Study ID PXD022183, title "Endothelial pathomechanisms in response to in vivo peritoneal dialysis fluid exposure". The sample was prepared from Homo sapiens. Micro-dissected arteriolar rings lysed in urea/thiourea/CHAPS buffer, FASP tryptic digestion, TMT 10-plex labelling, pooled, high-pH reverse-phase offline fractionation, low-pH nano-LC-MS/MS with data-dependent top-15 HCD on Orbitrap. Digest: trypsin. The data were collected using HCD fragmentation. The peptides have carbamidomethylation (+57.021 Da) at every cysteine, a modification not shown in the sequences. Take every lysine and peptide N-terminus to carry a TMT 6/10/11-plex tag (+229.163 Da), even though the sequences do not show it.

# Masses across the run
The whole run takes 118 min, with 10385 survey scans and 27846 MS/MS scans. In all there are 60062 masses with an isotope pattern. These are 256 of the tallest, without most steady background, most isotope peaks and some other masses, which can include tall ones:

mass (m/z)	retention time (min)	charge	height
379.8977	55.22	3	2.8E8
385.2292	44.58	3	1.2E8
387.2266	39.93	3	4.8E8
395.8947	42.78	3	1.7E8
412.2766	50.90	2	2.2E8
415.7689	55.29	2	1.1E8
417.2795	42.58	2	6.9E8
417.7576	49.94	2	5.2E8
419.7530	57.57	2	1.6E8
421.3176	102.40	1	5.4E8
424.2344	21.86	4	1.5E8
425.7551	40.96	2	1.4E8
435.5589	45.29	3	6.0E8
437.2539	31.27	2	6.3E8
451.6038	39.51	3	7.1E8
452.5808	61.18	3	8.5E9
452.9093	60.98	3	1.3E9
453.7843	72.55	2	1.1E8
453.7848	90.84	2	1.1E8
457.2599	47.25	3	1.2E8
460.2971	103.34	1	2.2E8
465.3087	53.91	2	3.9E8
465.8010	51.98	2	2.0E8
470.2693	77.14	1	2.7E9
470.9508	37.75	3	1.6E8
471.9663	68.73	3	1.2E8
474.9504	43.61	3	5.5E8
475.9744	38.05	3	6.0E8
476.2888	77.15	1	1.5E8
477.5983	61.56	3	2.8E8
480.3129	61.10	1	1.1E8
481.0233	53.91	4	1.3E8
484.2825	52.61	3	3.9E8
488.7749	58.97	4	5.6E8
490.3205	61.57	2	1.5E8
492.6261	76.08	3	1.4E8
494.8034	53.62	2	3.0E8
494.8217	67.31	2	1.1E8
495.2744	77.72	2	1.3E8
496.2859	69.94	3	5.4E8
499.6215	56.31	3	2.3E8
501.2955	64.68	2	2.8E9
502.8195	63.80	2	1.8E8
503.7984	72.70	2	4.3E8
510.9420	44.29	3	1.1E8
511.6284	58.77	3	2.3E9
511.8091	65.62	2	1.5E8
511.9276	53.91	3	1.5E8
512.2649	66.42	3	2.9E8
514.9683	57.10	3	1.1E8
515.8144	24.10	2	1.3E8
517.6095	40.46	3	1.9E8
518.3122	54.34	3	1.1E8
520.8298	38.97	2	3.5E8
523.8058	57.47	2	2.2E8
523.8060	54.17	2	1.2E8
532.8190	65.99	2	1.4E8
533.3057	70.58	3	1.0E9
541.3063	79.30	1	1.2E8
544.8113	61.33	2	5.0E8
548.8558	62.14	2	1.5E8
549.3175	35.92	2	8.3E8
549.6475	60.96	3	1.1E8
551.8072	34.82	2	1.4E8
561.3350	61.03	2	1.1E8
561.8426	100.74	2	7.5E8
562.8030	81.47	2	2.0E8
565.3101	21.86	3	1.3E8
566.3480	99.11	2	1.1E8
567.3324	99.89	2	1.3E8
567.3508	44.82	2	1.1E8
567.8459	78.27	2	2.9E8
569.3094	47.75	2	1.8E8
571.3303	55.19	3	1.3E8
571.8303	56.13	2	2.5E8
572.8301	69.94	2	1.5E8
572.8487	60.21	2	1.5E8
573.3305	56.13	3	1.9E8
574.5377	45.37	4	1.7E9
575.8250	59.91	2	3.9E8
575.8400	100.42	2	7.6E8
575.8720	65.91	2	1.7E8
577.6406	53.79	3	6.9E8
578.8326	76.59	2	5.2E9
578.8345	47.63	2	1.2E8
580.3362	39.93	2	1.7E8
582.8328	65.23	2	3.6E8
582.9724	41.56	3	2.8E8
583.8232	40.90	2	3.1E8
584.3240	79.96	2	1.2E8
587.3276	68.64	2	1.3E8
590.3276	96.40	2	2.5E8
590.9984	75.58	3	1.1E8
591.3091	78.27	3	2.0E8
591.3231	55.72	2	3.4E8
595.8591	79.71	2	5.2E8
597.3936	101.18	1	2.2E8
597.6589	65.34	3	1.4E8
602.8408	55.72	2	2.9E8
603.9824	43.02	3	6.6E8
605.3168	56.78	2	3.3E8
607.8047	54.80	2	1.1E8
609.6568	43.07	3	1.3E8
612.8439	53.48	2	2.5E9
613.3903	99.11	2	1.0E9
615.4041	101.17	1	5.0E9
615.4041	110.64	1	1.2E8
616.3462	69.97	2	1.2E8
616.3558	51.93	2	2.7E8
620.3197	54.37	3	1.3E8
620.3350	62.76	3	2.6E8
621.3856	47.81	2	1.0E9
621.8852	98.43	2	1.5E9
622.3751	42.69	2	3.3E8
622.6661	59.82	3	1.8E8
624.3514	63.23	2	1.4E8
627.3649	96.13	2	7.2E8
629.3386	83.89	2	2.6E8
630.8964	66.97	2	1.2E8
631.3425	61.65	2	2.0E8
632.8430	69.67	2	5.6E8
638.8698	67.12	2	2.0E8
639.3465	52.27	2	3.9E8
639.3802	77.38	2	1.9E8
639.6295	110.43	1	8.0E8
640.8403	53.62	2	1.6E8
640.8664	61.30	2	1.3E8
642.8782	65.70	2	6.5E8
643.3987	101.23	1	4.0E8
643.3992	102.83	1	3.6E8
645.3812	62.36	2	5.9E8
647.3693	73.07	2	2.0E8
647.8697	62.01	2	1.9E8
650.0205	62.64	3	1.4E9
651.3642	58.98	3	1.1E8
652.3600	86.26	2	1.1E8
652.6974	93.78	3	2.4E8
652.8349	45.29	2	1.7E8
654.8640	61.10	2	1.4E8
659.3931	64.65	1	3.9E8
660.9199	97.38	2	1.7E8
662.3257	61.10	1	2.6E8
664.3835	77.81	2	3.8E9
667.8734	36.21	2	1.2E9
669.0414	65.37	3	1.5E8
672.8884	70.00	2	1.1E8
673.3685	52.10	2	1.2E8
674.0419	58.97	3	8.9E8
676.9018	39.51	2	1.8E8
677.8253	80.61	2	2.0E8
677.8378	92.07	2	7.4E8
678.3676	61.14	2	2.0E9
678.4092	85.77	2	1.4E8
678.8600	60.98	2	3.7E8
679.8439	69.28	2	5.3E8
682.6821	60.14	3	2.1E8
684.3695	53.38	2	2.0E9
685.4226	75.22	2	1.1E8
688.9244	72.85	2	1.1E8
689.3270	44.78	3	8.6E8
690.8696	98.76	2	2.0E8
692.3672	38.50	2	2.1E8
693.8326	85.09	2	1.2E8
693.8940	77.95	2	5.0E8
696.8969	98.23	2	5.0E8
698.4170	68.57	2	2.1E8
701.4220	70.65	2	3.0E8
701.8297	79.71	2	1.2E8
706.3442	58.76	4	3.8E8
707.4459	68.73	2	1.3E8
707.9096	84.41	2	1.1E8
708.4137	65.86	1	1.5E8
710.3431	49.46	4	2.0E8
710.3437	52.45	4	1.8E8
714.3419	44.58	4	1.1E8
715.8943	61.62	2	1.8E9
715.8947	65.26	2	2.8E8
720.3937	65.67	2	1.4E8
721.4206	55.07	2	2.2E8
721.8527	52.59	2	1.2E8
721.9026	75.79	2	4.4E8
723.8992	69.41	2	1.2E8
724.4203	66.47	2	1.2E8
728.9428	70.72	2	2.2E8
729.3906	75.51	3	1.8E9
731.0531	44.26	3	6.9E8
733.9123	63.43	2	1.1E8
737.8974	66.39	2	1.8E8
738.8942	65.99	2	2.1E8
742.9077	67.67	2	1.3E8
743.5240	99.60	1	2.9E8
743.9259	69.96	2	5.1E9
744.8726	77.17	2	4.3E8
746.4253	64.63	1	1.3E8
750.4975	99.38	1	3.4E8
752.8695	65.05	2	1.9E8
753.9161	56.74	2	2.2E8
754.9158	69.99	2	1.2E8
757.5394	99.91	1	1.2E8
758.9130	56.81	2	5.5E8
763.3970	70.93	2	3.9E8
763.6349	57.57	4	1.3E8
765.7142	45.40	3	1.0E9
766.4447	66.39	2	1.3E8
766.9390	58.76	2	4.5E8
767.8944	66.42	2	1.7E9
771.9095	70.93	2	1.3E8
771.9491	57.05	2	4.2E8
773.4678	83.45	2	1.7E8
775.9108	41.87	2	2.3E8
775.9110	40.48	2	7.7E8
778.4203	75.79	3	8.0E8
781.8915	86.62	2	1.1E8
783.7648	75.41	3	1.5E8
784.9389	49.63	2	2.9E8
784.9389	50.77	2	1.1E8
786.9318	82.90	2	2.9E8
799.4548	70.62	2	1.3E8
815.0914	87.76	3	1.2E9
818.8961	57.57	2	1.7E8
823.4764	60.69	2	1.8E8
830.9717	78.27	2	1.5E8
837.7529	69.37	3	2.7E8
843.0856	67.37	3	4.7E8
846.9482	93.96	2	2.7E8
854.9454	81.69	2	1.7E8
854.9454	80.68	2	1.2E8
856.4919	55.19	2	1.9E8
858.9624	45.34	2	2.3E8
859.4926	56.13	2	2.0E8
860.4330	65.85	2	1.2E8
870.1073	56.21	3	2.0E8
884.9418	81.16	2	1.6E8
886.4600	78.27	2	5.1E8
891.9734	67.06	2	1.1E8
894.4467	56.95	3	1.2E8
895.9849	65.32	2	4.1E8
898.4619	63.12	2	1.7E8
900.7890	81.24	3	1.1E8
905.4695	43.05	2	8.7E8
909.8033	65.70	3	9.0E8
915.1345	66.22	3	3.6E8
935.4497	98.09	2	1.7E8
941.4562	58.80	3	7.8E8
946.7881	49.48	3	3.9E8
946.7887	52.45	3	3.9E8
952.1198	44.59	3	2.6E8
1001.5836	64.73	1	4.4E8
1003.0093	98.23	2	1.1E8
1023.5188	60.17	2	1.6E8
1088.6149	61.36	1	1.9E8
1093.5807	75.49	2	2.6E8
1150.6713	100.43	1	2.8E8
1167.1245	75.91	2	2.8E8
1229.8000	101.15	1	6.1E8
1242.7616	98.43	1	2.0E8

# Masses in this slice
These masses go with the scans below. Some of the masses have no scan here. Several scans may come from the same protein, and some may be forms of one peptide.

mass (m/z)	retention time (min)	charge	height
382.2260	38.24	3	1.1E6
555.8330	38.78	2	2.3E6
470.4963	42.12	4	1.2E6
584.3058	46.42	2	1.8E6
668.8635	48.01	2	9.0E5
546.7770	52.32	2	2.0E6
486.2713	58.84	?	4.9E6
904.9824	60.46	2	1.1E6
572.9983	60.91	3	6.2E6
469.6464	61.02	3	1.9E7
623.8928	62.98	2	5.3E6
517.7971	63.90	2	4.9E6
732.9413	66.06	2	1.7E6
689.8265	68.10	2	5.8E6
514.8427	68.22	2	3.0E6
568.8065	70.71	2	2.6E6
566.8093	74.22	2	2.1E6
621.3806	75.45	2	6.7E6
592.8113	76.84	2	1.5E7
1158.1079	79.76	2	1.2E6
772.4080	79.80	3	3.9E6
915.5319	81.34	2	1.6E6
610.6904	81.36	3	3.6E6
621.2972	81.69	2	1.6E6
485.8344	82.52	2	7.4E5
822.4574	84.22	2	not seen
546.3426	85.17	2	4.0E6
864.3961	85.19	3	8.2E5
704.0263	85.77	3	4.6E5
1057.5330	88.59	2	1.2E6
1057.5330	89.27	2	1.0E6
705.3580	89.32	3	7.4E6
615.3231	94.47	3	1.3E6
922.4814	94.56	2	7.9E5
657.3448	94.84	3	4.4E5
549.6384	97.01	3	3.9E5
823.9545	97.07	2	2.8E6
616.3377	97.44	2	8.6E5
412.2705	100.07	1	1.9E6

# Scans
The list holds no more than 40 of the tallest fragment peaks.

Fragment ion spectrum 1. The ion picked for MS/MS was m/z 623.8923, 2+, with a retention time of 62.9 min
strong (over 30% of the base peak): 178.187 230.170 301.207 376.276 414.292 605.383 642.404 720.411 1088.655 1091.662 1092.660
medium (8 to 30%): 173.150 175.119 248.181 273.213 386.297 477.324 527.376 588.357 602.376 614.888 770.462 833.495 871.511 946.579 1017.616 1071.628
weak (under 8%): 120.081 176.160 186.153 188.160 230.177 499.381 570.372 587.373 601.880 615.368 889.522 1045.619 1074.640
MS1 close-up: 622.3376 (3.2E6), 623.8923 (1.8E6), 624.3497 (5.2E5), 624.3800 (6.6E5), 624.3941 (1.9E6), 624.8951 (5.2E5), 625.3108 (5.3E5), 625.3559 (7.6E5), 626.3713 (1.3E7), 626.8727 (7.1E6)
Matched peaks: 376.276: y(1), 477.324: y(2), 605.383: y(3), 720.411: y(4), 833.495: y(5), 946.579: y(6), 301.207: b(1), 414.292: b(2), 527.376: b(3), 642.404: b(4), 770.462: b(5), 871.511: b(6), 587.373: y(3)-H2O, 588.357: y(3)-NH3, 273.213: a(1), 386.297: a(2), 499.381: a(3), 614.888: prec-H2O++, 230.170: tag ion
Shortlist: {"ALLDQTK": "very high"}
From: Talin-1 (TLN1, Q9Y490)

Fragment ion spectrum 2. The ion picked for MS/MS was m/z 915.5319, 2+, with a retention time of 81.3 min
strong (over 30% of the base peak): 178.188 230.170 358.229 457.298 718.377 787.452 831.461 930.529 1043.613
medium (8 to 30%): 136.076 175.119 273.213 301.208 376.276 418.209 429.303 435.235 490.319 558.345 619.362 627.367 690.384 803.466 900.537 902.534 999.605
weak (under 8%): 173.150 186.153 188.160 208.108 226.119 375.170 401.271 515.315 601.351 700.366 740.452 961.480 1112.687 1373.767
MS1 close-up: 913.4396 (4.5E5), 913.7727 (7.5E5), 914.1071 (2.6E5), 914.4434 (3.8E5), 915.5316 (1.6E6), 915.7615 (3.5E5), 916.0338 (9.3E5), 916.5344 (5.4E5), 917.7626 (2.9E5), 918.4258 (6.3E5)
Matched peaks: 376.276: y(1), 490.319: y(2), 619.362: y(3), 787.452: y(5), 900.537: y(6), 999.605: y(7), 1112.687: y(8), 1373.767: y(10), 301.208: b(1), 358.229: b(2), 457.298: b(3), 558.345: b(4), 718.377: b(5), 831.461: b(6), 930.529: b(7), 1043.613: b(8), 601.351: y(3)-H2O, 700.366: b(5)-H2O, 273.213: a(1), 429.303: a(3), 690.384: a(5), 803.466: a(6), 902.534: a(7), 375.170: int. TCI, 230.170: tag ion
Shortlist: {"AGVTCIVLPAENK": "very high"}
From: Lon protease homolog, mitochondrial (LONP1, P36776)

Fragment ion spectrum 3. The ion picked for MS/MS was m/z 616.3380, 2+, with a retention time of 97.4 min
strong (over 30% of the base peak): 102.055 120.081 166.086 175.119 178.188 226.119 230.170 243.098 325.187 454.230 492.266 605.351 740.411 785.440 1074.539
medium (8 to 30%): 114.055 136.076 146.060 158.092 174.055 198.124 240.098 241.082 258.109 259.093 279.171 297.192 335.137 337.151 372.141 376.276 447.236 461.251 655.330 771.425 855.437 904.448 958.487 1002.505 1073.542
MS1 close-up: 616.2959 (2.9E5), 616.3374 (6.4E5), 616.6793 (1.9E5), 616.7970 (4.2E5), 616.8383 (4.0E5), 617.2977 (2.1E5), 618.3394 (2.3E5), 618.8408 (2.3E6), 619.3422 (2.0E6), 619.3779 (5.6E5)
Matched peaks: 175.119: y(1), 740.411: y(5), 855.437: y(6), 492.266: b(2), 655.330: b(3), 158.092: y(1)-NH3, 461.251: y(3)-NH3, 120.081: imm. F, 136.076: imm. Y, 230.170: tag ion
Shortlist: {"FDYVW[Trp->Kynurenin]LR": "high"}
From: Trimethyllysine dioxygenase, mitochondrial (TMLHE, Q9NVH6)

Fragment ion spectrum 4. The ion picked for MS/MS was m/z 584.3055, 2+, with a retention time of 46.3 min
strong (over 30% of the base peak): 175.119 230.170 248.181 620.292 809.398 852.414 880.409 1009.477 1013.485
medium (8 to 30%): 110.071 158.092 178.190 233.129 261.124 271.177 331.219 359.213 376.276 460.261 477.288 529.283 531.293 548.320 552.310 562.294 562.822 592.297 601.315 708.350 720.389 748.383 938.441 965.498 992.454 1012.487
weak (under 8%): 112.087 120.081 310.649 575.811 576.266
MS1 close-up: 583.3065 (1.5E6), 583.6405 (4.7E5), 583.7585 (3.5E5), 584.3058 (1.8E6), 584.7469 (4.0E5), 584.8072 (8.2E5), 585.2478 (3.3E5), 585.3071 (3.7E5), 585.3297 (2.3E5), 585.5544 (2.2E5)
Matched peaks: 175.119: y(1), 548.320: y(4), 708.350: y(5), 809.398: y(6), 359.213: b(1), 460.261: b(2), 620.292: b(3), 880.409: b(5), 158.092: y(1)-NH3, 271.177: y(2)-NH3, 531.293: y(4)-NH3, 331.219: a(1), 592.297: a(3), 852.414: a(5), 233.129: int. PY-CO, 261.124: int. PY, 112.087: imm. R-NH3, 230.170: tag ion
Shortlist: {"ETCPYIR": "very high"}
From: Membrane cofactor protein (CD46, P15529)

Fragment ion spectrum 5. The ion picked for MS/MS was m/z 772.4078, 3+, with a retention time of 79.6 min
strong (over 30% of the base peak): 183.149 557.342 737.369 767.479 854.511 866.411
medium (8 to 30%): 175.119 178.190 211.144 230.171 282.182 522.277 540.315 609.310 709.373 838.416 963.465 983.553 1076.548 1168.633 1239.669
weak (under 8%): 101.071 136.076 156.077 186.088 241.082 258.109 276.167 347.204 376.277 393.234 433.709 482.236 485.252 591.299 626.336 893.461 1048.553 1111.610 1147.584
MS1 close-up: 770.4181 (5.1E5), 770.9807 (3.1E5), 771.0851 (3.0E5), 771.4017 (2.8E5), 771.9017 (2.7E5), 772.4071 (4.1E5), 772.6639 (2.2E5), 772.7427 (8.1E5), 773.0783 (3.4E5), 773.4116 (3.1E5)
Matched peaks: 175.119: y(1), 276.167: y(2), 347.204: y(3), 557.342: y(5), 767.479: y(7), 854.511: y(8), 983.553: y(9), 1111.610: y(10), 1168.633: y(11), 1239.669: y(12), 393.234: b(1), 522.277: b(2), 609.310: b(3), 737.369: b(4), 866.411: b(5), 963.465: b(6), 1076.548: b(7), 1147.584: b(8), 540.315: y(5)-NH3, 591.299: b(3)-H2O, 709.373: a(4), 838.416: a(5), 1048.553: a(7), 183.149: int. PL-CO, 186.088: int. GQ, 211.144: int. PL, 258.109: int. QE, 282.182: int. PLA, 101.071: imm. Q, 136.076: imm. Y, 230.171: tag ion
Shortlist: {"YESQEPLAGQESPLPLATR": "very high"}
From: 182 kDa tankyrase-1-binding protein (TNKS1BP1, Q9C0C2)

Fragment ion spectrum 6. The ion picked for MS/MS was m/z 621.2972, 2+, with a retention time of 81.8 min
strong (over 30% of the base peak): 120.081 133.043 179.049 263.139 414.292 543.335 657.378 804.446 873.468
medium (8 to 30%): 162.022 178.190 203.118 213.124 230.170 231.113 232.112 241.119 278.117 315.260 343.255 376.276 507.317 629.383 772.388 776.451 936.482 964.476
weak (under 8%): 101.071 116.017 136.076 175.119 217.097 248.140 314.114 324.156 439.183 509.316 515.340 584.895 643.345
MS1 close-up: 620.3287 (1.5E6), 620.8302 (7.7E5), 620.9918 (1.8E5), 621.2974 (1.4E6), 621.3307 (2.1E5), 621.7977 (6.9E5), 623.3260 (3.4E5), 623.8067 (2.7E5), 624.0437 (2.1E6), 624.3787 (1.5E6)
Matched peaks: 179.049: y(1), 278.117: y(2), 343.255: b(1), 414.292: b(2), 543.335: b(3), 657.378: b(4), 804.446: b(5), 964.476: b(6), 315.260: a(1), 515.340: a(3), 629.383: a(4), 776.451: a(5), 936.482: a(6), 120.081: imm. F, 133.043: imm. C(cam), 230.170: tag ion
Shortlist: {"LAENFCVC": "very high"}
From: Adenylate kinase 2, mitochondrial (AK2, P54819)

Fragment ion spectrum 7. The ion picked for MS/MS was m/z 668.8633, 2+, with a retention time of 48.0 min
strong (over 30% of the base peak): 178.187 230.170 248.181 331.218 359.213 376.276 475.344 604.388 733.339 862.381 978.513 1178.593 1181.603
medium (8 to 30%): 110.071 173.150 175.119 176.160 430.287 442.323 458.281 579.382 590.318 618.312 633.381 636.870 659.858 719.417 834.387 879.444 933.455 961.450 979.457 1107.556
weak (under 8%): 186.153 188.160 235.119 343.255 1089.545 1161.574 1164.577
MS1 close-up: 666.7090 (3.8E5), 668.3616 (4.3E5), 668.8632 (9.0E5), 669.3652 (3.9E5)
Matched peaks: 376.276: y(1), 475.344: y(2), 604.388: y(3), 719.417: y(4), 879.444: y(5), 978.513: y(6), 359.213: b(1), 458.281: b(2), 618.312: b(3), 733.339: b(4), 862.381: b(5), 961.450: b(6), 331.218: a(1), 430.287: a(2), 590.318: a(3), 834.387: a(5), 933.455: a(6), 659.858: prec-H2O++, 230.170: tag ion
Shortlist: {"EVCDEVK": "very high"}
From: Serine hydroxymethyltransferase, mitochondrial (SHMT2, P34897)

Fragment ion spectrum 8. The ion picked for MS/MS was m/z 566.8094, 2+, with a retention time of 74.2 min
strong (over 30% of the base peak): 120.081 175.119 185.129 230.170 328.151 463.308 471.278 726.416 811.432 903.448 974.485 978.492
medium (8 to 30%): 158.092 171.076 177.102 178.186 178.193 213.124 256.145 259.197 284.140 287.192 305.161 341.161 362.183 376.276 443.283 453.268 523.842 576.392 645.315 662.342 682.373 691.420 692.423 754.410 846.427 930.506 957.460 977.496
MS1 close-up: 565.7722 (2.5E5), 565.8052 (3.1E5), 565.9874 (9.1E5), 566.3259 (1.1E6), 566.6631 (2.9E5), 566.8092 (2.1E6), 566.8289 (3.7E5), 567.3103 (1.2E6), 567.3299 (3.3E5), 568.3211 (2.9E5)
Matched peaks: 175.119: y(1), 662.342: y(5), 846.427: y(7), 287.192: b(1), 471.278: b(3), 754.410: b(5), 811.432: b(6), 158.092: y(1)-NH3, 305.161: y(2)-NH3, 362.183: y(3)-NH3, 645.315: y(5)-NH3, 453.268: b(3)-H2O, 259.197: a(1), 443.283: a(3), 726.416: a(5), 341.161: int. PWG, 120.081: imm. F, 230.170: tag ion
Shortlist: {"GPSPWGFR": "very high"}
From: PDZ and LIM domain protein 4 (PDLIM4, P50479)

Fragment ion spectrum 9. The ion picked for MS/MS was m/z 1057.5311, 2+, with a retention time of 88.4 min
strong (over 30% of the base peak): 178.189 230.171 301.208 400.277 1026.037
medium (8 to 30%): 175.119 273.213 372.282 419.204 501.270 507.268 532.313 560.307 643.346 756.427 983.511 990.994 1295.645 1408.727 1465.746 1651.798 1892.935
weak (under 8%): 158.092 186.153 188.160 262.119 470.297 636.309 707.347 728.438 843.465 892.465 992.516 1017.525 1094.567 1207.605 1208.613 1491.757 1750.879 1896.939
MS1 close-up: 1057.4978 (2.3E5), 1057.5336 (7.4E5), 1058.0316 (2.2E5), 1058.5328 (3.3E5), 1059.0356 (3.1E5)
Matched peaks: 175.119: y(1), 507.268: y(4), 636.309: y(5), 992.516: y(9), 1207.605: y(11), 301.208: b(1), 400.277: b(2), 560.307: b(3), 707.347: b(4), 158.092: y(1)-NH3, 419.204: y(3)-NH3, 643.346: b(4)-CH4SO, 756.427: b(5)-CH4SO, 843.465: b(6)-CH4SO, 273.213: a(1), 372.282: a(2), 532.313: a(3), 262.119: int. AW[Trp->Kynurenin], 230.171: tag ion, 1208.613: y(11) isotope
Shortlist: {"AVCM[Oxidation]LSNTTAIAEAW[Trp->Kynurenin]AR": "high"}
From: Tubulin alpha-1A chain (TUBA1A, Q71U36) (or a close relative)

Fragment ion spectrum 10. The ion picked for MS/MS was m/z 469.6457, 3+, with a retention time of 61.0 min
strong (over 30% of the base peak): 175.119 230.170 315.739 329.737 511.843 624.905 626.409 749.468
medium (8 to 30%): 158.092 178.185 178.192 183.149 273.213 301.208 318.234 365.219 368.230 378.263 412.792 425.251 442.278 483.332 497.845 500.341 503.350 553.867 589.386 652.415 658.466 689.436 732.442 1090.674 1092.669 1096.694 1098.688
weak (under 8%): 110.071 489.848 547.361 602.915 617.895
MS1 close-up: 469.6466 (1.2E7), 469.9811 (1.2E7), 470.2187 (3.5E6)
Matched peaks: 175.119: y(1), 442.278: y(4), 652.415: y(6), 749.468: y(7), 553.867: y(8)++, 301.208: b(1), 658.466: b(2), 329.737: b(2)++, 378.263: b(3)++, 483.332: b(5)++, 511.843: b(6)++, 158.092: y(1)-NH3, 368.230: y(3)-NH3, 425.251: y(4)-NH3, 732.442: y(7)-NH3, 273.213: a(1), 365.219: int. PPLG, 230.170: tag ion
Shortlist: {"AKPPLGPLR": "very high"}
From: Liver carboxylesterase 1 (CES1, P23141) (or a close relative)

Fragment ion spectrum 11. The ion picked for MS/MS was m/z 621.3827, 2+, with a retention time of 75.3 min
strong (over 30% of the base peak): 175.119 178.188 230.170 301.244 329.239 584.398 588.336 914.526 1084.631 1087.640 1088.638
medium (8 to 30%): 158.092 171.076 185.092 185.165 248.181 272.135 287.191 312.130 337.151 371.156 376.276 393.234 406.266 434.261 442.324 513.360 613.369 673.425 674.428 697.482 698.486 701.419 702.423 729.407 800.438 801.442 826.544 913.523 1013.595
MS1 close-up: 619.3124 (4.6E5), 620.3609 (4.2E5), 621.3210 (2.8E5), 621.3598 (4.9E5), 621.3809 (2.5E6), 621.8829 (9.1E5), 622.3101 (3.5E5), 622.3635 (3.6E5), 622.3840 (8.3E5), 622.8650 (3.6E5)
Matched peaks: 175.119: y(1), 729.407: y(7), 800.438: y(8), 913.523: y(9), 329.239: b(1), 442.324: b(2), 513.360: b(3), 584.398: b(4), 697.482: b(5), 158.092: y(1)-NH3, 272.135: y(2)-NH3, 301.244: a(1), 230.170: tag ion
Shortlist: {"VLAALQAGNR": "very high"}
From: Talin-1 (TLN1, Q9Y490)

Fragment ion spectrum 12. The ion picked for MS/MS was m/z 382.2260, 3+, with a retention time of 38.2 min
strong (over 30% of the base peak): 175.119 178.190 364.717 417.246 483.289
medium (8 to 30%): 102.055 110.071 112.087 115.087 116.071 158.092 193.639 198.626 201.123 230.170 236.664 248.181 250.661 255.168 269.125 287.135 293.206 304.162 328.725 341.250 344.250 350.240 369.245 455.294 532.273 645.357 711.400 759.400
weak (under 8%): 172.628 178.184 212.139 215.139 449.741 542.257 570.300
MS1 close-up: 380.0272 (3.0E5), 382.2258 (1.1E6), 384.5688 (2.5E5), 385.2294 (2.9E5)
Matched peaks: 175.119: y(1), 304.162: y(2), 417.246: y(3), 532.273: y(4), 645.357: y(5), 759.400: y(6), 193.639: b(1)++, 250.661: b(2)++, 364.717: b(4)++, 158.092: y(1)-NH3, 287.135: y(2)-NH3, 483.289: b(2)-NH3, 711.400: b(4)-NH3, 102.055: imm. E, 112.087: imm. R-NH3, 230.170: tag ion
Shortlist: {"RNLDIER": "high", "RNLDLER": "very low"}
I/L variants: identical fragment masses.
From: Tubulin alpha-1A chain (TUBA1A, Q71U36) (or a close relative)

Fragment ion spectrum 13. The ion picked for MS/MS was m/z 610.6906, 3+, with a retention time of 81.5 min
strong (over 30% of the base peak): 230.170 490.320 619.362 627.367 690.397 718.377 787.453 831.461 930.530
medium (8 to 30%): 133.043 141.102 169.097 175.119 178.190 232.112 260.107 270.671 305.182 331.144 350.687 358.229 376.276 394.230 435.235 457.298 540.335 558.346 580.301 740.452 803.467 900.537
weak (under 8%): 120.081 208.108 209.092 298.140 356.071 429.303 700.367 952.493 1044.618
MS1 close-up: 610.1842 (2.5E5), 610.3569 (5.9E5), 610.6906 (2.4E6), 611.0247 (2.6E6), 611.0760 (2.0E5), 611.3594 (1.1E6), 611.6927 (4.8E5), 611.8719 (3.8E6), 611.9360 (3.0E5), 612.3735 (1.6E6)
Same neutral mass as scan 2, at another charge and at about the same time. The peaks in common include that scan's b(5), b(6), b(7), y(1), y(2), y(3), y(5) and y(6).
Matched peaks: 376.276: y(1), 490.320: y(2), 619.362: y(3), 690.397: y(4), 787.453: y(5), 394.230: y(5)++, 900.537: y(6), 358.229: b(2), 457.298: b(3), 558.346: b(4), 718.377: b(5), 831.461: b(6), 930.530: b(7), 540.335: b(4)-H2O, 700.367: b(5)-H2O, 429.303: a(3), 803.467: a(6), 141.102: int. PA-CO, 169.097: int. PA, 298.140: int. PAE, 133.043: imm. C(cam), 230.170: tag ion
Shortlist: {"AGVTCIVLPAENK": "very high"}
From: Lon protease homolog, mitochondrial (LONP1, P36776)

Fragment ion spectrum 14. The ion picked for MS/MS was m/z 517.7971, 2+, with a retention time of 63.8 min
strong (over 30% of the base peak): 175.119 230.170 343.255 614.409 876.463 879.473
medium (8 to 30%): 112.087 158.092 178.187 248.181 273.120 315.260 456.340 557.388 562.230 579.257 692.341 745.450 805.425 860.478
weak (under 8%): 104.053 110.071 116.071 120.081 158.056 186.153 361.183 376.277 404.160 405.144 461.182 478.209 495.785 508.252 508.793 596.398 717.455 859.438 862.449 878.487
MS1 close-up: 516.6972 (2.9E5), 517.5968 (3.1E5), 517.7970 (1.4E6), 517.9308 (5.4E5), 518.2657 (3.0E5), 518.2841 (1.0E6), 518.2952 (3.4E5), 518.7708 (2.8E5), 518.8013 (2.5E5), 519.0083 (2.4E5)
Matched peaks: 175.119: y(1), 478.209: y(4), 579.257: y(5), 692.341: y(6), 343.255: b(1), 456.340: b(2), 557.388: b(3), 614.409: b(4), 745.450: b(5), 860.478: b(6), 158.092: y(1)-NH3, 273.120: y(2)-NH3, 404.160: y(3)-NH3, 461.182: y(4)-NH3, 562.230: y(5)-NH3, 596.398: b(4)-H2O, 315.260: a(1), 717.455: a(5), 508.793: prec-H2O++, 405.144: int. TGMD, 104.053: imm. M, 112.087: imm. R-NH3, 230.170: tag ion
Shortlist: {"LITGMDR": "very high"}
From: Peptidyl-prolyl cis-trans isomerase FKBP10 (FKBP10, Q96AY3)

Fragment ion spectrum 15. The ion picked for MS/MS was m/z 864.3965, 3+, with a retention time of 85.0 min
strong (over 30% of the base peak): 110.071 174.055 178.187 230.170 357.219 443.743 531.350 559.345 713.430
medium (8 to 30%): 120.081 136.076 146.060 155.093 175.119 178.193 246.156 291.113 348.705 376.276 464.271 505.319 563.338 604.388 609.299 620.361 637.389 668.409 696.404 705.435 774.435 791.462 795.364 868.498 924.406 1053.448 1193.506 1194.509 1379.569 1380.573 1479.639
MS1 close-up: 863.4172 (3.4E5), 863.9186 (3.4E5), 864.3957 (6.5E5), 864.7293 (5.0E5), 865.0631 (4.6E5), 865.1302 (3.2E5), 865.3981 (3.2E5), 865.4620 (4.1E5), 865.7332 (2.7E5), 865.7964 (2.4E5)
Matched peaks: nothing assigned
Shortlist: none found

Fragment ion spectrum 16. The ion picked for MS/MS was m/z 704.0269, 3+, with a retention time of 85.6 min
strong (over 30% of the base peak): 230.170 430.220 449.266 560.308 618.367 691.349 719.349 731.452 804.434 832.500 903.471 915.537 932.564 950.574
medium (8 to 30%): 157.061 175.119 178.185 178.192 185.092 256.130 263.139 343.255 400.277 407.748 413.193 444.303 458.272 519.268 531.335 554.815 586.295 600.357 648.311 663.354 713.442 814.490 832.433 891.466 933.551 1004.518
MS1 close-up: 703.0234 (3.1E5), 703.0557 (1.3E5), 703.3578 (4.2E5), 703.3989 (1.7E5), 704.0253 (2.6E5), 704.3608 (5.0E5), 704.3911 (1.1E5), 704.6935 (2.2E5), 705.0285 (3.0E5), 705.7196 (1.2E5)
Against scan 9, this peptide measures about 3.99 Da lighter. Recurring here: scan 9's b(2), b(3) and y(1).
Matched peaks: 175.119: y(1), 519.268: y(4), 648.311: y(5), 719.349: y(6), 832.433: y(7), 903.471: y(8), 1004.518: y(9), 400.277: b(2), 560.308: b(3), 691.349: b(4), 804.434: b(5), 891.466: b(6), 430.220: y(3)-H2O, 663.354: a(4), 230.170: tag ion
Shortlist: {"AVCMLSNTTAIAEAW[Oxidation]AR": "moderate"}
From: Tubulin alpha-1A chain (TUBA1A, Q71U36) (or a close relative), if the peptide is right

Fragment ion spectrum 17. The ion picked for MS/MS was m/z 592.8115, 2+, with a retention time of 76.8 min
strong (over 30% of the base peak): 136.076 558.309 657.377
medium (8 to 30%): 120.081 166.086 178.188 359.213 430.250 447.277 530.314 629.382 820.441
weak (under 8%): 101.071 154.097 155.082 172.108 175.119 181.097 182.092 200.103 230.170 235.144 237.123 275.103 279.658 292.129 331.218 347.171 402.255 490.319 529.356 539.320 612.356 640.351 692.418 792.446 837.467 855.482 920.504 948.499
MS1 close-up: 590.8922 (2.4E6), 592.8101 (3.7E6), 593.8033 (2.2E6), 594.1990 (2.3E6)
Matched peaks: 166.086: y(1), 237.123: y(2), 359.213: b(1), 430.250: b(2), 558.309: b(3), 657.377: b(4), 820.441: b(5), 948.499: b(6), 347.171: y(3)-H2O, 640.351: b(4)-NH3, 331.218: a(1), 402.255: a(2), 530.314: a(3), 629.382: a(4), 792.446: a(5), 920.504: a(6), 172.108: int. AQ-CO, 200.103: int. AQ, 292.129: int. YQ, 101.071: imm. Q, 120.081: imm. F, 136.076: imm. Y, 230.170: tag ion
Shortlist: {"EAQVYQAF": "very high"}
From: Succinate--CoA ligase [GDP-forming] subunit beta, mitochondrial (SUCLG2, Q96I99)

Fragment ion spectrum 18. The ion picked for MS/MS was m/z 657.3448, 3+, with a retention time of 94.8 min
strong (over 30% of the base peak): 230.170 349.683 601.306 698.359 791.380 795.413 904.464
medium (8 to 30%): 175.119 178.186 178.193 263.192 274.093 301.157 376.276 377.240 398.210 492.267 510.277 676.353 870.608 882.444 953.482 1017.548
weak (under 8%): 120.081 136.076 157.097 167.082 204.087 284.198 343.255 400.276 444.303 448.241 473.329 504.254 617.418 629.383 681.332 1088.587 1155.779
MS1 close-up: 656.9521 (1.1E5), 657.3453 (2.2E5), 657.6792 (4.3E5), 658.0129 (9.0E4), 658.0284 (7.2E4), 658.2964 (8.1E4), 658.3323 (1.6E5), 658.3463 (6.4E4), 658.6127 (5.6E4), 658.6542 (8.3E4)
Matched peaks: 175.119: y(1), 504.254: y(6), 601.306: y(7), 301.157: y(7)++, 698.359: y(8), 349.683: y(8)++, 795.413: y(9), 398.210: y(9)++, 882.444: y(10), 953.482: y(11), 448.241: b(1), 676.353: b(3), 791.380: b(4), 904.464: b(5), 1017.548: b(6), 1088.587: b(7), 681.332: y(8)-NH3, 230.170: tag ion
Shortlist: {"W[Dioxidation]LDDLLASPPPSGGGAR": "high"}
From: 182 kDa tankyrase-1-binding protein (TNKS1BP1, Q9C0C2)

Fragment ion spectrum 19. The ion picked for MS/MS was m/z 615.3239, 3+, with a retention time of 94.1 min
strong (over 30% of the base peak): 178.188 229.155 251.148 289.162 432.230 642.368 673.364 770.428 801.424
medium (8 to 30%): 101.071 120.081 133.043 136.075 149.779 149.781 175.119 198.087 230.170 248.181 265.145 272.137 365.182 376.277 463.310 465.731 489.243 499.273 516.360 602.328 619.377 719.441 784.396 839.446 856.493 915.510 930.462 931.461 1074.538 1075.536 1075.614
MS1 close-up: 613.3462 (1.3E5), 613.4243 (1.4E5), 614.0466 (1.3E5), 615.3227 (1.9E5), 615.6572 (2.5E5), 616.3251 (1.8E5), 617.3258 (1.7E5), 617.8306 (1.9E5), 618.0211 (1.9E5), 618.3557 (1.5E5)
Matched peaks: 175.119: y(1), 289.162: y(2), 489.243: y(4), 602.328: y(5), 673.364: y(6), 801.424: y(7), 1074.538: y(9), 432.230: b(2), 642.368: b(4), 770.428: b(5), 930.462: b(6), 272.137: y(2)-NH3, 784.396: y(7)-NH3, 101.071: imm. Q, 133.043: imm. C(cam), 230.170: tag ion, 1075.536: y(9) isotope
Shortlist: {"DSPIQCIQAIAENR": "very high"}
From: Lactotransferrin (LTF, P02788)

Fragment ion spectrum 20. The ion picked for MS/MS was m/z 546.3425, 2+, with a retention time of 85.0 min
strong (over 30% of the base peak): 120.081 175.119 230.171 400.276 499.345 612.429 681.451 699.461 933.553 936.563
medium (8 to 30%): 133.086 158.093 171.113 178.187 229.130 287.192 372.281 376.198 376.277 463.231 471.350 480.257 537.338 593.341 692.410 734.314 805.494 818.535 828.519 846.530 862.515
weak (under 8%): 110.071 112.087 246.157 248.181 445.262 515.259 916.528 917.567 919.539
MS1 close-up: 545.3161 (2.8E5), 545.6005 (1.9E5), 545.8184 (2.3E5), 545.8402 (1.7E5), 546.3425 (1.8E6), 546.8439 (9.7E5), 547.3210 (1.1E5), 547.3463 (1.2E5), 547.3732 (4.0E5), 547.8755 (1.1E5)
Matched peaks: 175.119: y(1), 246.157: y(2), 480.257: y(4), 593.341: y(5), 692.410: y(6), 805.494: y(7), 287.192: b(1), 400.276: b(2), 499.345: b(3), 612.429: b(4), 699.461: b(5), 846.530: b(6), 917.567: b(7), 158.093: y(1)-NH3, 229.130: y(2)-NH3, 376.198: y(3)-NH3, 463.231: y(4)-NH3, 681.451: b(5)-H2O, 828.519: b(6)-H2O, 372.281: a(2), 471.350: a(3), 818.535: a(6), 537.338: prec-H2O++, 112.087: imm. R-NH3, 120.081: imm. F, 230.171: tag ion
Shortlist: {"GIVISFAR": "very high"}
From: Peroxisomal bifunctional enzyme (EHHADH, Q08426)

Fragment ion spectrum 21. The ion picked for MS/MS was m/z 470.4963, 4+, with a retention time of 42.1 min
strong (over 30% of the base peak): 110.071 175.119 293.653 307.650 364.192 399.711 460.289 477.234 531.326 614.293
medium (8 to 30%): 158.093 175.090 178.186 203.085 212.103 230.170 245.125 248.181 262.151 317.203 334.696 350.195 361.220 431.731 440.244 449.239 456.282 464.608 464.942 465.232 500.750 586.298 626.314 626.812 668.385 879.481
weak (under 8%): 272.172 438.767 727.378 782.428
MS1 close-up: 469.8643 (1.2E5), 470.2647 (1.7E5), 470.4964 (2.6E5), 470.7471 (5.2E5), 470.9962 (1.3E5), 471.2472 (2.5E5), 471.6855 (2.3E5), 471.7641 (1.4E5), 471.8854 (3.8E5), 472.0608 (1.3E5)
Matched peaks: 175.119: y(1), 262.151: y(2), 361.220: y(3), 460.289: y(4), 531.326: y(5), 668.385: y(6), 334.696: y(6)++, 782.428: y(7), 879.481: y(8), 440.244: y(8)++, 317.203: b(1), 477.234: b(2), 614.293: b(3), 307.650: b(3)++, 727.378: b(4), 364.192: b(4)++, 399.711: b(5)++, 465.232: b(6)++, 500.750: b(7)++, 158.093: y(1)-NH3, 245.125: y(2)-NH3, 431.731: y(8)-NH3++, 449.239: a(2), 586.298: a(3), 175.090: int. AM-CO, 203.085: int. AM, 212.103: int. PN, 110.071: imm. H, 230.170: tag ion
Shortlist: {"SCHLAMAPNHAVVSR": "very high"}
From: Lactotransferrin (LTF, P02788)

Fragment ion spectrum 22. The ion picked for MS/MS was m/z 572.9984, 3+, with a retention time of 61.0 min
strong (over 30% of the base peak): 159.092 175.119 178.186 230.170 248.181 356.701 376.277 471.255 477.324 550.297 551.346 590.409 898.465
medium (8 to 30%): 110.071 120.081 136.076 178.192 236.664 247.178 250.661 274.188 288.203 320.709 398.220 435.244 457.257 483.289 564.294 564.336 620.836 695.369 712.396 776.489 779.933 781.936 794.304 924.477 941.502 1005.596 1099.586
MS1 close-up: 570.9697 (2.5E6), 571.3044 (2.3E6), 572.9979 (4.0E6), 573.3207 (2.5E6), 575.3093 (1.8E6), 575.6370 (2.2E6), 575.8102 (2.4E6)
Matched peaks: 376.277: y(1), 477.324: y(2), 590.409: y(3), 776.489: y(4), 1005.596: y(6), 250.661: b(2)++, 712.396: b(4), 356.701: b(4)++, 941.502: b(6), 471.255: b(6)++, 564.294: b(7)++, 620.836: b(8)++, 483.289: b(2)-NH3, 695.369: b(4)-NH3, 398.220: b(5)-H2O++, 924.477: b(6)-NH3, 159.092: imm. W, 230.170: tag ion
Shortlist: {"RNPDTQWITK": "very high"}
From: Large ribosomal subunit protein eL15 (RPL15, P61313)

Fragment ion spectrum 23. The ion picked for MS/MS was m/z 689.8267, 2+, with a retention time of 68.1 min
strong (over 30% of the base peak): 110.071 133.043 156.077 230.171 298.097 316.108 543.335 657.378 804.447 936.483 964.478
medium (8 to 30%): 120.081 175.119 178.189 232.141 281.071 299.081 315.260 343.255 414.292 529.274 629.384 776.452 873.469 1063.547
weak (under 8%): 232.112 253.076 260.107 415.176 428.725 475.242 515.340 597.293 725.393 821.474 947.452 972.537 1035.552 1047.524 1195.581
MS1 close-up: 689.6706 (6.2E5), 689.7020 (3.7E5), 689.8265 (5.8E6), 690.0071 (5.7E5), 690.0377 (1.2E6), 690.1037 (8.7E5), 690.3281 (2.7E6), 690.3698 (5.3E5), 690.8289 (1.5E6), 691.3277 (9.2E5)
Against scan 6, the neutral mass is about 137.06 Da heavier. The peaks in common include scan 6's b(1), b(2), b(3), b(4), b(5) and b(6). Shifted by that mass: scan 6's y(1) to 316.108 (y(2) here), y(2) to 415.176 (y(3) here).
Matched peaks: 156.077: y(1), 316.108: y(2), 415.176: y(3), 343.255: b(1), 414.292: b(2), 543.335: b(3), 657.378: b(4), 804.447: b(5), 964.478: b(6), 1063.547: b(7), 298.097: y(2)-H2O, 947.452: b(6)-NH3, 315.260: a(1), 515.340: a(3), 629.384: a(4), 776.452: a(5), 936.483: a(6), 1035.552: a(7), 232.112: int. CV-CO, 260.107: int. CV, 110.071: imm. H, 120.081: imm. F, 133.043: imm. C(cam), 230.171: tag ion
Shortlist: {"LAENFCVCH": "very high"}
From: Adenylate kinase 2, mitochondrial (AK2, P54819)

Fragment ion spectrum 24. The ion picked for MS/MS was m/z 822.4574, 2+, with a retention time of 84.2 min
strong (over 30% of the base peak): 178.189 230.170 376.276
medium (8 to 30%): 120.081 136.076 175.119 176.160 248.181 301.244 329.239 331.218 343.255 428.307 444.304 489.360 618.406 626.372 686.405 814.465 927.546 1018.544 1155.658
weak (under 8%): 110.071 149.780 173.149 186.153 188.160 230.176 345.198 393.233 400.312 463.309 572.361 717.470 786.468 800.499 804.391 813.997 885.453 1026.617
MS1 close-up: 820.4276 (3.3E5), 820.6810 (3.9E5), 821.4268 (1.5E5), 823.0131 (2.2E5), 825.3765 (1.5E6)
Matched peaks: 376.276: y(1), 463.309: y(2), 626.372: y(3), 885.453: y(6), 329.239: b(1), 428.307: b(2), 1018.544: b(7), 301.244: a(1), 400.312: a(2), 136.076: imm. Y, 230.170: tag ion
Shortlist: {"VVLW[Dioxidation]GSDYSK": "high"}
From: Echinoderm microtubule-associated protein-like 2 (EML2, O95834)

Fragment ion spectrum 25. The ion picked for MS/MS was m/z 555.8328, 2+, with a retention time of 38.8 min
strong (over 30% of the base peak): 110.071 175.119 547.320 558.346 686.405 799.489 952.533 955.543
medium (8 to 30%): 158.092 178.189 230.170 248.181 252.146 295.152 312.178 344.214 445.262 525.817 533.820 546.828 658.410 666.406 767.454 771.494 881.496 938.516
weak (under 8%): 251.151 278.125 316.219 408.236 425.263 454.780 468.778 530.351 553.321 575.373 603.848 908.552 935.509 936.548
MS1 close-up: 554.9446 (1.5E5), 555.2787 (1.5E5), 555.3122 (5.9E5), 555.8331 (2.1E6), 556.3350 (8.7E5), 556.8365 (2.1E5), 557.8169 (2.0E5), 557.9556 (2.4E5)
Matched peaks: 175.119: y(1), 312.178: y(2), 425.263: y(3), 553.321: y(4), 666.406: y(5), 767.454: y(6), 344.214: b(1), 445.262: b(2), 558.346: b(3), 686.405: b(4), 799.489: b(5), 936.548: b(6), 468.778: b(6)++, 158.092: y(1)-NH3, 295.152: y(2)-NH3, 408.236: y(3)-NH3, 316.219: a(1), 530.351: a(3), 658.410: a(4), 771.494: a(5), 908.552: a(6), 546.828: prec-H2O++, 547.320: prec-NH3++, 251.151: int. LH, 110.071: imm. H, 230.170: tag ion
Shortlist: {"NTLQLHR": "very high"}
From: Large ribosomal subunit protein eL15 (RPL15, P61313)

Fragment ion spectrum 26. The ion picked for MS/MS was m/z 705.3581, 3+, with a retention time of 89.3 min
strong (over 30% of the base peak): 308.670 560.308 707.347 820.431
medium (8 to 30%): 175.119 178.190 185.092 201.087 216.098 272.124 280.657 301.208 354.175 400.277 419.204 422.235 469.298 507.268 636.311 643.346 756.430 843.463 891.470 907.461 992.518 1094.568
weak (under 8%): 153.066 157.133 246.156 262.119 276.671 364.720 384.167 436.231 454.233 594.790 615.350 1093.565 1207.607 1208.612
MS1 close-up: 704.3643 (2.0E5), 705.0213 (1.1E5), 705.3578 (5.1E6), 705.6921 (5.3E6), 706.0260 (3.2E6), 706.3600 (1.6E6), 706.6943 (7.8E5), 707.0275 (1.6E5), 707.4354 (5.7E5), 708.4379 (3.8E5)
Same neutral mass as scan 9, at another charge. The peaks in common include scan 9's b(2), b(3), b(4), y(1), y(4), y(5), y(9) and y(11).
Matched peaks: 175.119: y(1), 246.156: y(2), 436.231: y(3), 507.268: y(4), 636.311: y(5), 354.175: y(6)++, 891.470: y(8), 992.518: y(9), 1093.565: y(10), 1207.607: y(11), 301.208: b(1), 400.277: b(2), 560.308: b(3), 707.347: b(4), 820.431: b(5), 907.461: b(6), 419.204: y(3)-NH3, 643.346: b(4)-CH4SO, 756.430: b(5)-CH4SO, 843.463: b(6)-CH4SO, 201.087: int. AE, 216.098: int. NT, 262.119: int. AW[Trp->Kynurenin], 272.124: int. AEA, 1208.612: y(11) isotope
Shortlist: {"AVCM[Oxidation]LSNTTAIAEAW[Trp->Kynurenin]AR": "high"}
From: Tubulin alpha-1A chain (TUBA1A, Q71U36) (or a close relative)

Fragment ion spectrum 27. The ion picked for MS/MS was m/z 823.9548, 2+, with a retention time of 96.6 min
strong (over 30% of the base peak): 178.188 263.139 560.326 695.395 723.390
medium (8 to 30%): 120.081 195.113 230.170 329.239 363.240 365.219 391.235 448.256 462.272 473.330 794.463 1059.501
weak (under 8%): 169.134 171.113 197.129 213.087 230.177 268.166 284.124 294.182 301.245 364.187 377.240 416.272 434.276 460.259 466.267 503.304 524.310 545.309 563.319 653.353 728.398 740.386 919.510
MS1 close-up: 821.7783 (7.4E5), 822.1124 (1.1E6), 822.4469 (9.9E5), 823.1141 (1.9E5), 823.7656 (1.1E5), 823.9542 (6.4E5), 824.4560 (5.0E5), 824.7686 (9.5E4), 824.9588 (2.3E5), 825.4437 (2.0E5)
Matched peaks: 263.139: y(2), 364.187: y(3), 728.398: y(7), 329.239: b(1), 416.272: b(2), 503.304: b(3), 560.326: b(4), 723.390: b(5), 919.510: b(7), 301.245: a(1), 695.395: a(5), 169.134: int. VP-CO, 171.113: int. VA, 195.113: int. PP, 197.129: int. VP, 268.166: int. PVA, 294.182: int. VPP, 365.219: int. PPVA, 391.235: int. VPPP, 462.272: int. PPPVA, 466.267: int. PPVAT, 563.319: int. PPPVAT, 120.081: imm. F, 230.170: tag ion
Shortlist: {"VSSGYVPPPVATPF": "very high"}
From: Zyxin (ZYX, Q15942)

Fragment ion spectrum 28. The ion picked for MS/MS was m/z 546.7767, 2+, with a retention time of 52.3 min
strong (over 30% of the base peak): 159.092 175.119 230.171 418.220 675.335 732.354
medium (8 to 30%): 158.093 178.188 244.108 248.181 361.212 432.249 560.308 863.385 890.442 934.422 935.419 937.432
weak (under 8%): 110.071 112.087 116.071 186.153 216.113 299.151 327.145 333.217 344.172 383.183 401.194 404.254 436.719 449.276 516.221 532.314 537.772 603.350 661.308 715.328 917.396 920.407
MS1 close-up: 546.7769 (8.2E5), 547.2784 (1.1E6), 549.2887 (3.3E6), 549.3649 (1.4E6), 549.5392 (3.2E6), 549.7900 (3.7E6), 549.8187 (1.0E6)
Matched peaks: 175.119: y(1), 418.220: y(3), 661.308: y(5), 361.212: b(1), 432.249: b(2), 560.308: b(3), 675.335: b(4), 732.354: b(5), 158.093: y(1)-NH3, 344.172: y(2)-NH3, 401.194: y(3)-NH3, 516.221: y(4)-NH3, 715.328: b(5)-NH3, 333.217: a(1), 404.254: a(2), 532.314: a(3), 537.772: prec-H2O++, 216.113: int. GW-CO, 244.108: int. GW, 112.087: imm. R-NH3, 159.092: imm. W, 230.171: tag ion
Shortlist: {"MAQDGWR": "very high"}
From: Alpha-N-acetylgalactosaminidase (NAGA, P17050)

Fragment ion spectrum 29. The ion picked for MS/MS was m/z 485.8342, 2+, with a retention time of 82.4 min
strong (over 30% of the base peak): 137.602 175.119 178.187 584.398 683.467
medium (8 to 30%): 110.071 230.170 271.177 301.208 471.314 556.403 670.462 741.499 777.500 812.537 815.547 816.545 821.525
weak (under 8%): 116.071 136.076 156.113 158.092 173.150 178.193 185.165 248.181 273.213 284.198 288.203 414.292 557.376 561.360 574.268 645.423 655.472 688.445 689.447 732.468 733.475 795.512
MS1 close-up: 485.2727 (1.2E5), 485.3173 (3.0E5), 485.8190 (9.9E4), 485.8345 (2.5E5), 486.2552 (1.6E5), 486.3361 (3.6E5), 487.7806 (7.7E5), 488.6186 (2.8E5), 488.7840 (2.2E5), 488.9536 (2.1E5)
Matched peaks: 175.119: y(1), 288.203: y(2), 557.376: y(5), 670.462: y(6), 301.208: b(1), 414.292: b(2), 471.314: b(3), 584.398: b(4), 683.467: b(5), 158.092: y(1)-NH3, 271.177: y(2)-NH3, 273.213: a(1), 556.403: a(4), 655.472: a(5), 284.198: int. LGL, 230.170: tag ion
Shortlist: {"ALGLVIR": "very high"}
From: Stalled ribosome sensor GCN1 (GCN1, Q92616)

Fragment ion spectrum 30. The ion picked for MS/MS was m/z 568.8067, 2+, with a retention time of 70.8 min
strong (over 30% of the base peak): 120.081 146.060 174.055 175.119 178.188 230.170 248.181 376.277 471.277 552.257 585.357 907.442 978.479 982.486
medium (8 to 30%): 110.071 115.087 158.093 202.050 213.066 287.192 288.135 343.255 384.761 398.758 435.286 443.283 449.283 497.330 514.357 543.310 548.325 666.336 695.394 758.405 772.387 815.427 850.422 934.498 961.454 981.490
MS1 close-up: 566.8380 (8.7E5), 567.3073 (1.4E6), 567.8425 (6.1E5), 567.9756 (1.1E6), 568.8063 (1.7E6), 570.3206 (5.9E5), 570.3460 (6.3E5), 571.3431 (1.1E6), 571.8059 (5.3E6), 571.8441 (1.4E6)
Against scan 8, the neutral mass is about 3.99 Da heavier. Recurring here: that scan's b(1), b(3) and y(1). Moved by the same mass: scan 8's b(5) to 758.405, b(6) to 815.427, y(5) to 666.336, y(7) to 850.422.
Matched peaks: 175.119: y(1), 666.336: y(5), 850.422: y(7), 287.192: b(1), 471.277: b(3), 758.405: b(5), 815.427: b(6), 158.093: y(1)-NH3, 552.257: y(4)-NH3, 443.283: a(3), 120.081: imm. F, 230.170: tag ion
Shortlist: {"GPSPW[Trp->Kynurenin]GFR": "high"}
From: PDZ and LIM domain protein 4 (PDLIM4, P50479)

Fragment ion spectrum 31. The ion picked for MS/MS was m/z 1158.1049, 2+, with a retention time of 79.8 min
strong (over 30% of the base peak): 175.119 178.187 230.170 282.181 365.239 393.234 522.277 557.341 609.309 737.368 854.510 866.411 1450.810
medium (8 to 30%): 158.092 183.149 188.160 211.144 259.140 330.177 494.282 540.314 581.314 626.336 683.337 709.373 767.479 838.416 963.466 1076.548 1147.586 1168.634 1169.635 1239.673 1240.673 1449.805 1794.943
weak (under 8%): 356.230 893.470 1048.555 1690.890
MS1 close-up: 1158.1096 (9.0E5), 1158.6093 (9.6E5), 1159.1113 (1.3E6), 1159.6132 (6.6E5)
The same neutral mass as scan 5, at another charge and at about the same time. The peaks in common include that scan's b(7), b(8), y(1), y(5), y(7), y(8), y(11) and y(12).
Matched peaks: 175.119: y(1), 557.341: y(5), 767.479: y(7), 854.510: y(8), 1168.634: y(11), 1239.673: y(12), 1449.805: y(14), 393.234: b(1), 522.277: b(2), 609.309: b(3), 737.368: b(4), 866.411: b(5), 963.466: b(6), 1076.548: b(7), 1147.586: b(8), 158.092: y(1)-NH3, 259.140: y(2)-NH3, 330.177: y(3)-NH3, 540.314: y(5)-NH3, 365.239: a(1), 494.282: a(2), 581.314: a(3), 709.373: a(4), 838.416: a(5), 1048.555: a(7), 183.149: int. PL-CO, 211.144: int. PL, 282.181: int. PLA, 230.170: tag ion, 1169.635: y(11) isotope, 1240.673: y(12) isotope
Shortlist: {"YESQEPLAGQESPLPLATR": "very high"}
From: 182 kDa tankyrase-1-binding protein (TNKS1BP1, Q9C0C2)

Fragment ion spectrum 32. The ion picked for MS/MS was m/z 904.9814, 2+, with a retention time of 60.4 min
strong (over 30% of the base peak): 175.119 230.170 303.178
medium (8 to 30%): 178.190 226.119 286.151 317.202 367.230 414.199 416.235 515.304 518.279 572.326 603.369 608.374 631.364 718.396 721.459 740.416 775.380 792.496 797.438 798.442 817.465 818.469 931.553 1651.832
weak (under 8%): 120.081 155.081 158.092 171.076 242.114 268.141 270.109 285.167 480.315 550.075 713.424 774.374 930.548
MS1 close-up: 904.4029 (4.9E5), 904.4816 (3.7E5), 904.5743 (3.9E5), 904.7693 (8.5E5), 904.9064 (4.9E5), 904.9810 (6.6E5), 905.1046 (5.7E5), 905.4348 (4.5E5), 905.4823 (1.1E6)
Matched peaks: 175.119: y(1), 303.178: y(2), 317.202: b(1), 518.279: b(4), 631.364: b(5), 718.396: b(6), 817.465: b(7), 930.548: b(8), 158.092: y(1)-NH3, 285.167: y(2)-H2O, 286.151: y(2)-NH3, 774.374: y(7)-H2O, 603.369: a(5), 230.170: tag ion
Shortlist: {"SGSGISVISSTSVDQR": "very high"}
From: Intersectin-1 (ITSN1, Q15811)

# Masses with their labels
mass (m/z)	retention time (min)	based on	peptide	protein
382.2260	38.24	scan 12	RNLDIER	TUBA1A (or a close relative)
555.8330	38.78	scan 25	NTLQLHR	RPL15
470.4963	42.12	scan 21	SCHLAMAPNHAVVSR	LTF
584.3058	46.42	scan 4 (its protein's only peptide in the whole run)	ETCPYIR	CD46 (rests on one peptide)
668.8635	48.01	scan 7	EVCDEVK	SHMT2
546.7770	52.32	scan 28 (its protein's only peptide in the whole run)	MAQDGWR	NAGA (rests on one peptide)
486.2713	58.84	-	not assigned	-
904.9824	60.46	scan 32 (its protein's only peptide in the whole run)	SGSGISVISSTSVDQR	ITSN1 (rests on one peptide)
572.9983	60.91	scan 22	RNPDTQWITK	RPL15
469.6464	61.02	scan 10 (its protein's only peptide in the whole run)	AKPPLGPLR	CES1 (or a close relative) (rests on one peptide)
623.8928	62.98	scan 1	ALLDQTK	TLN1
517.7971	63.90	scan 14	LITGMDR	FKBP10
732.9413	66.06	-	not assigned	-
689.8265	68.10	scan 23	LAENFCVCH	AK2
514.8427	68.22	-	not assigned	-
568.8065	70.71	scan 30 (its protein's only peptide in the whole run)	GPSPW[Trp->Kynurenin]GFR	PDLIM4 (rests on one peptide)
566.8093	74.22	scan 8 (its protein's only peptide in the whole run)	GPSPWGFR	PDLIM4 (rests on one peptide)
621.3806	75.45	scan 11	VLAALQAGNR	TLN1
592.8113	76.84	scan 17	EAQVYQAF	SUCLG2
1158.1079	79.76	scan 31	YESQEPLAGQESPLPLATR	TNKS1BP1
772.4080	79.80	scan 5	YESQEPLAGQESPLPLATR	TNKS1BP1
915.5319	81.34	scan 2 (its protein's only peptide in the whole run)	AGVTCIVLPAENK	LONP1 (rests on one peptide)
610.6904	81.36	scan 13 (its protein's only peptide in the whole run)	AGVTCIVLPAENK	LONP1 (rests on one peptide)
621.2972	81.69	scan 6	LAENFCVC	AK2
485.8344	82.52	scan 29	ALGLVIR	GCN1
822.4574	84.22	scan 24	VVLW[Dioxidation]GSDYSK	EML2
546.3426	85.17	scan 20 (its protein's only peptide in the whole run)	GIVISFAR	EHHADH (rests on one peptide)
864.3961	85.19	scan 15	not assigned	-
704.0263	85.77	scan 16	AVCMLSNTTAIAEAW[Oxidation]AR (uncertain)	TUBA1A (or a close relative), if the peptide is right
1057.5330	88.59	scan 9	AVCM[Oxidation]LSNTTAIAEAW[Trp->Kynurenin]AR	TUBA1A (or a close relative)
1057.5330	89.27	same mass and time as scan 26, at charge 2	AVCM[Oxidation]LSNTTAIAEAW[Trp->Kynurenin]AR	TUBA1A (or a close relative)
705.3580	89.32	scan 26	AVCM[Oxidation]LSNTTAIAEAW[Trp->Kynurenin]AR	TUBA1A (or a close relative)
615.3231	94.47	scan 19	DSPIQCIQAIAENR	LTF
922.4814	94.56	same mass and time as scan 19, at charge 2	DSPIQCIQAIAENR	LTF
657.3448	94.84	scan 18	W[Dioxidation]LDDLLASPPPSGGGAR	TNKS1BP1
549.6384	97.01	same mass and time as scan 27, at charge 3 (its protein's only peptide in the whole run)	VSSGYVPPPVATPF	ZYX (rests on one peptide)
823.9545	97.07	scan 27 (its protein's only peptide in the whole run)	VSSGYVPPPVATPF	ZYX (rests on one peptide)
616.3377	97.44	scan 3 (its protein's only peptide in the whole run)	FDYVW[Trp->Kynurenin]LR	TMLHE (rests on one peptide)
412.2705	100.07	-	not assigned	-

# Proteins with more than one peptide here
- Scans 1 and 11: 2 peptides of Talin-1 (TLN1, Q9Y490). These scans cover residues 1760-1766 and 1964-1973 of its 2541 residues.
- Scans 5, 18 and 31: 2 peptides of 182 kDa tankyrase-1-binding protein (TNKS1BP1, Q9C0C2). These scans cover residues 590-608 and 684-700 of its 1729 residues.
- Scans 6 and 23: 2 peptides of Adenylate kinase 2, mitochondrial (AK2, P54819). These scans cover residues 35-43 of its 239 residues.
- Scans 9, 12 and 26: 2 peptides of Tubulin alpha-1A chain (TUBA1A, Q71U36). These scans cover residues 215-221 and 374-390 of its 451 residues. Each could also come from a close relative. Scan 16 may belong here too.
- Scans 19 and 21: 2 peptides of Lactotransferrin (LTF, P02788). These scans cover residues 59-72 and 607-621 of its 710 residues.
- Scans 22 and 25: 2 peptides of Large ribosomal subunit protein eL15 (RPL15, P61313). These scans cover residues 144-153 and 196-202 of its 204 residues.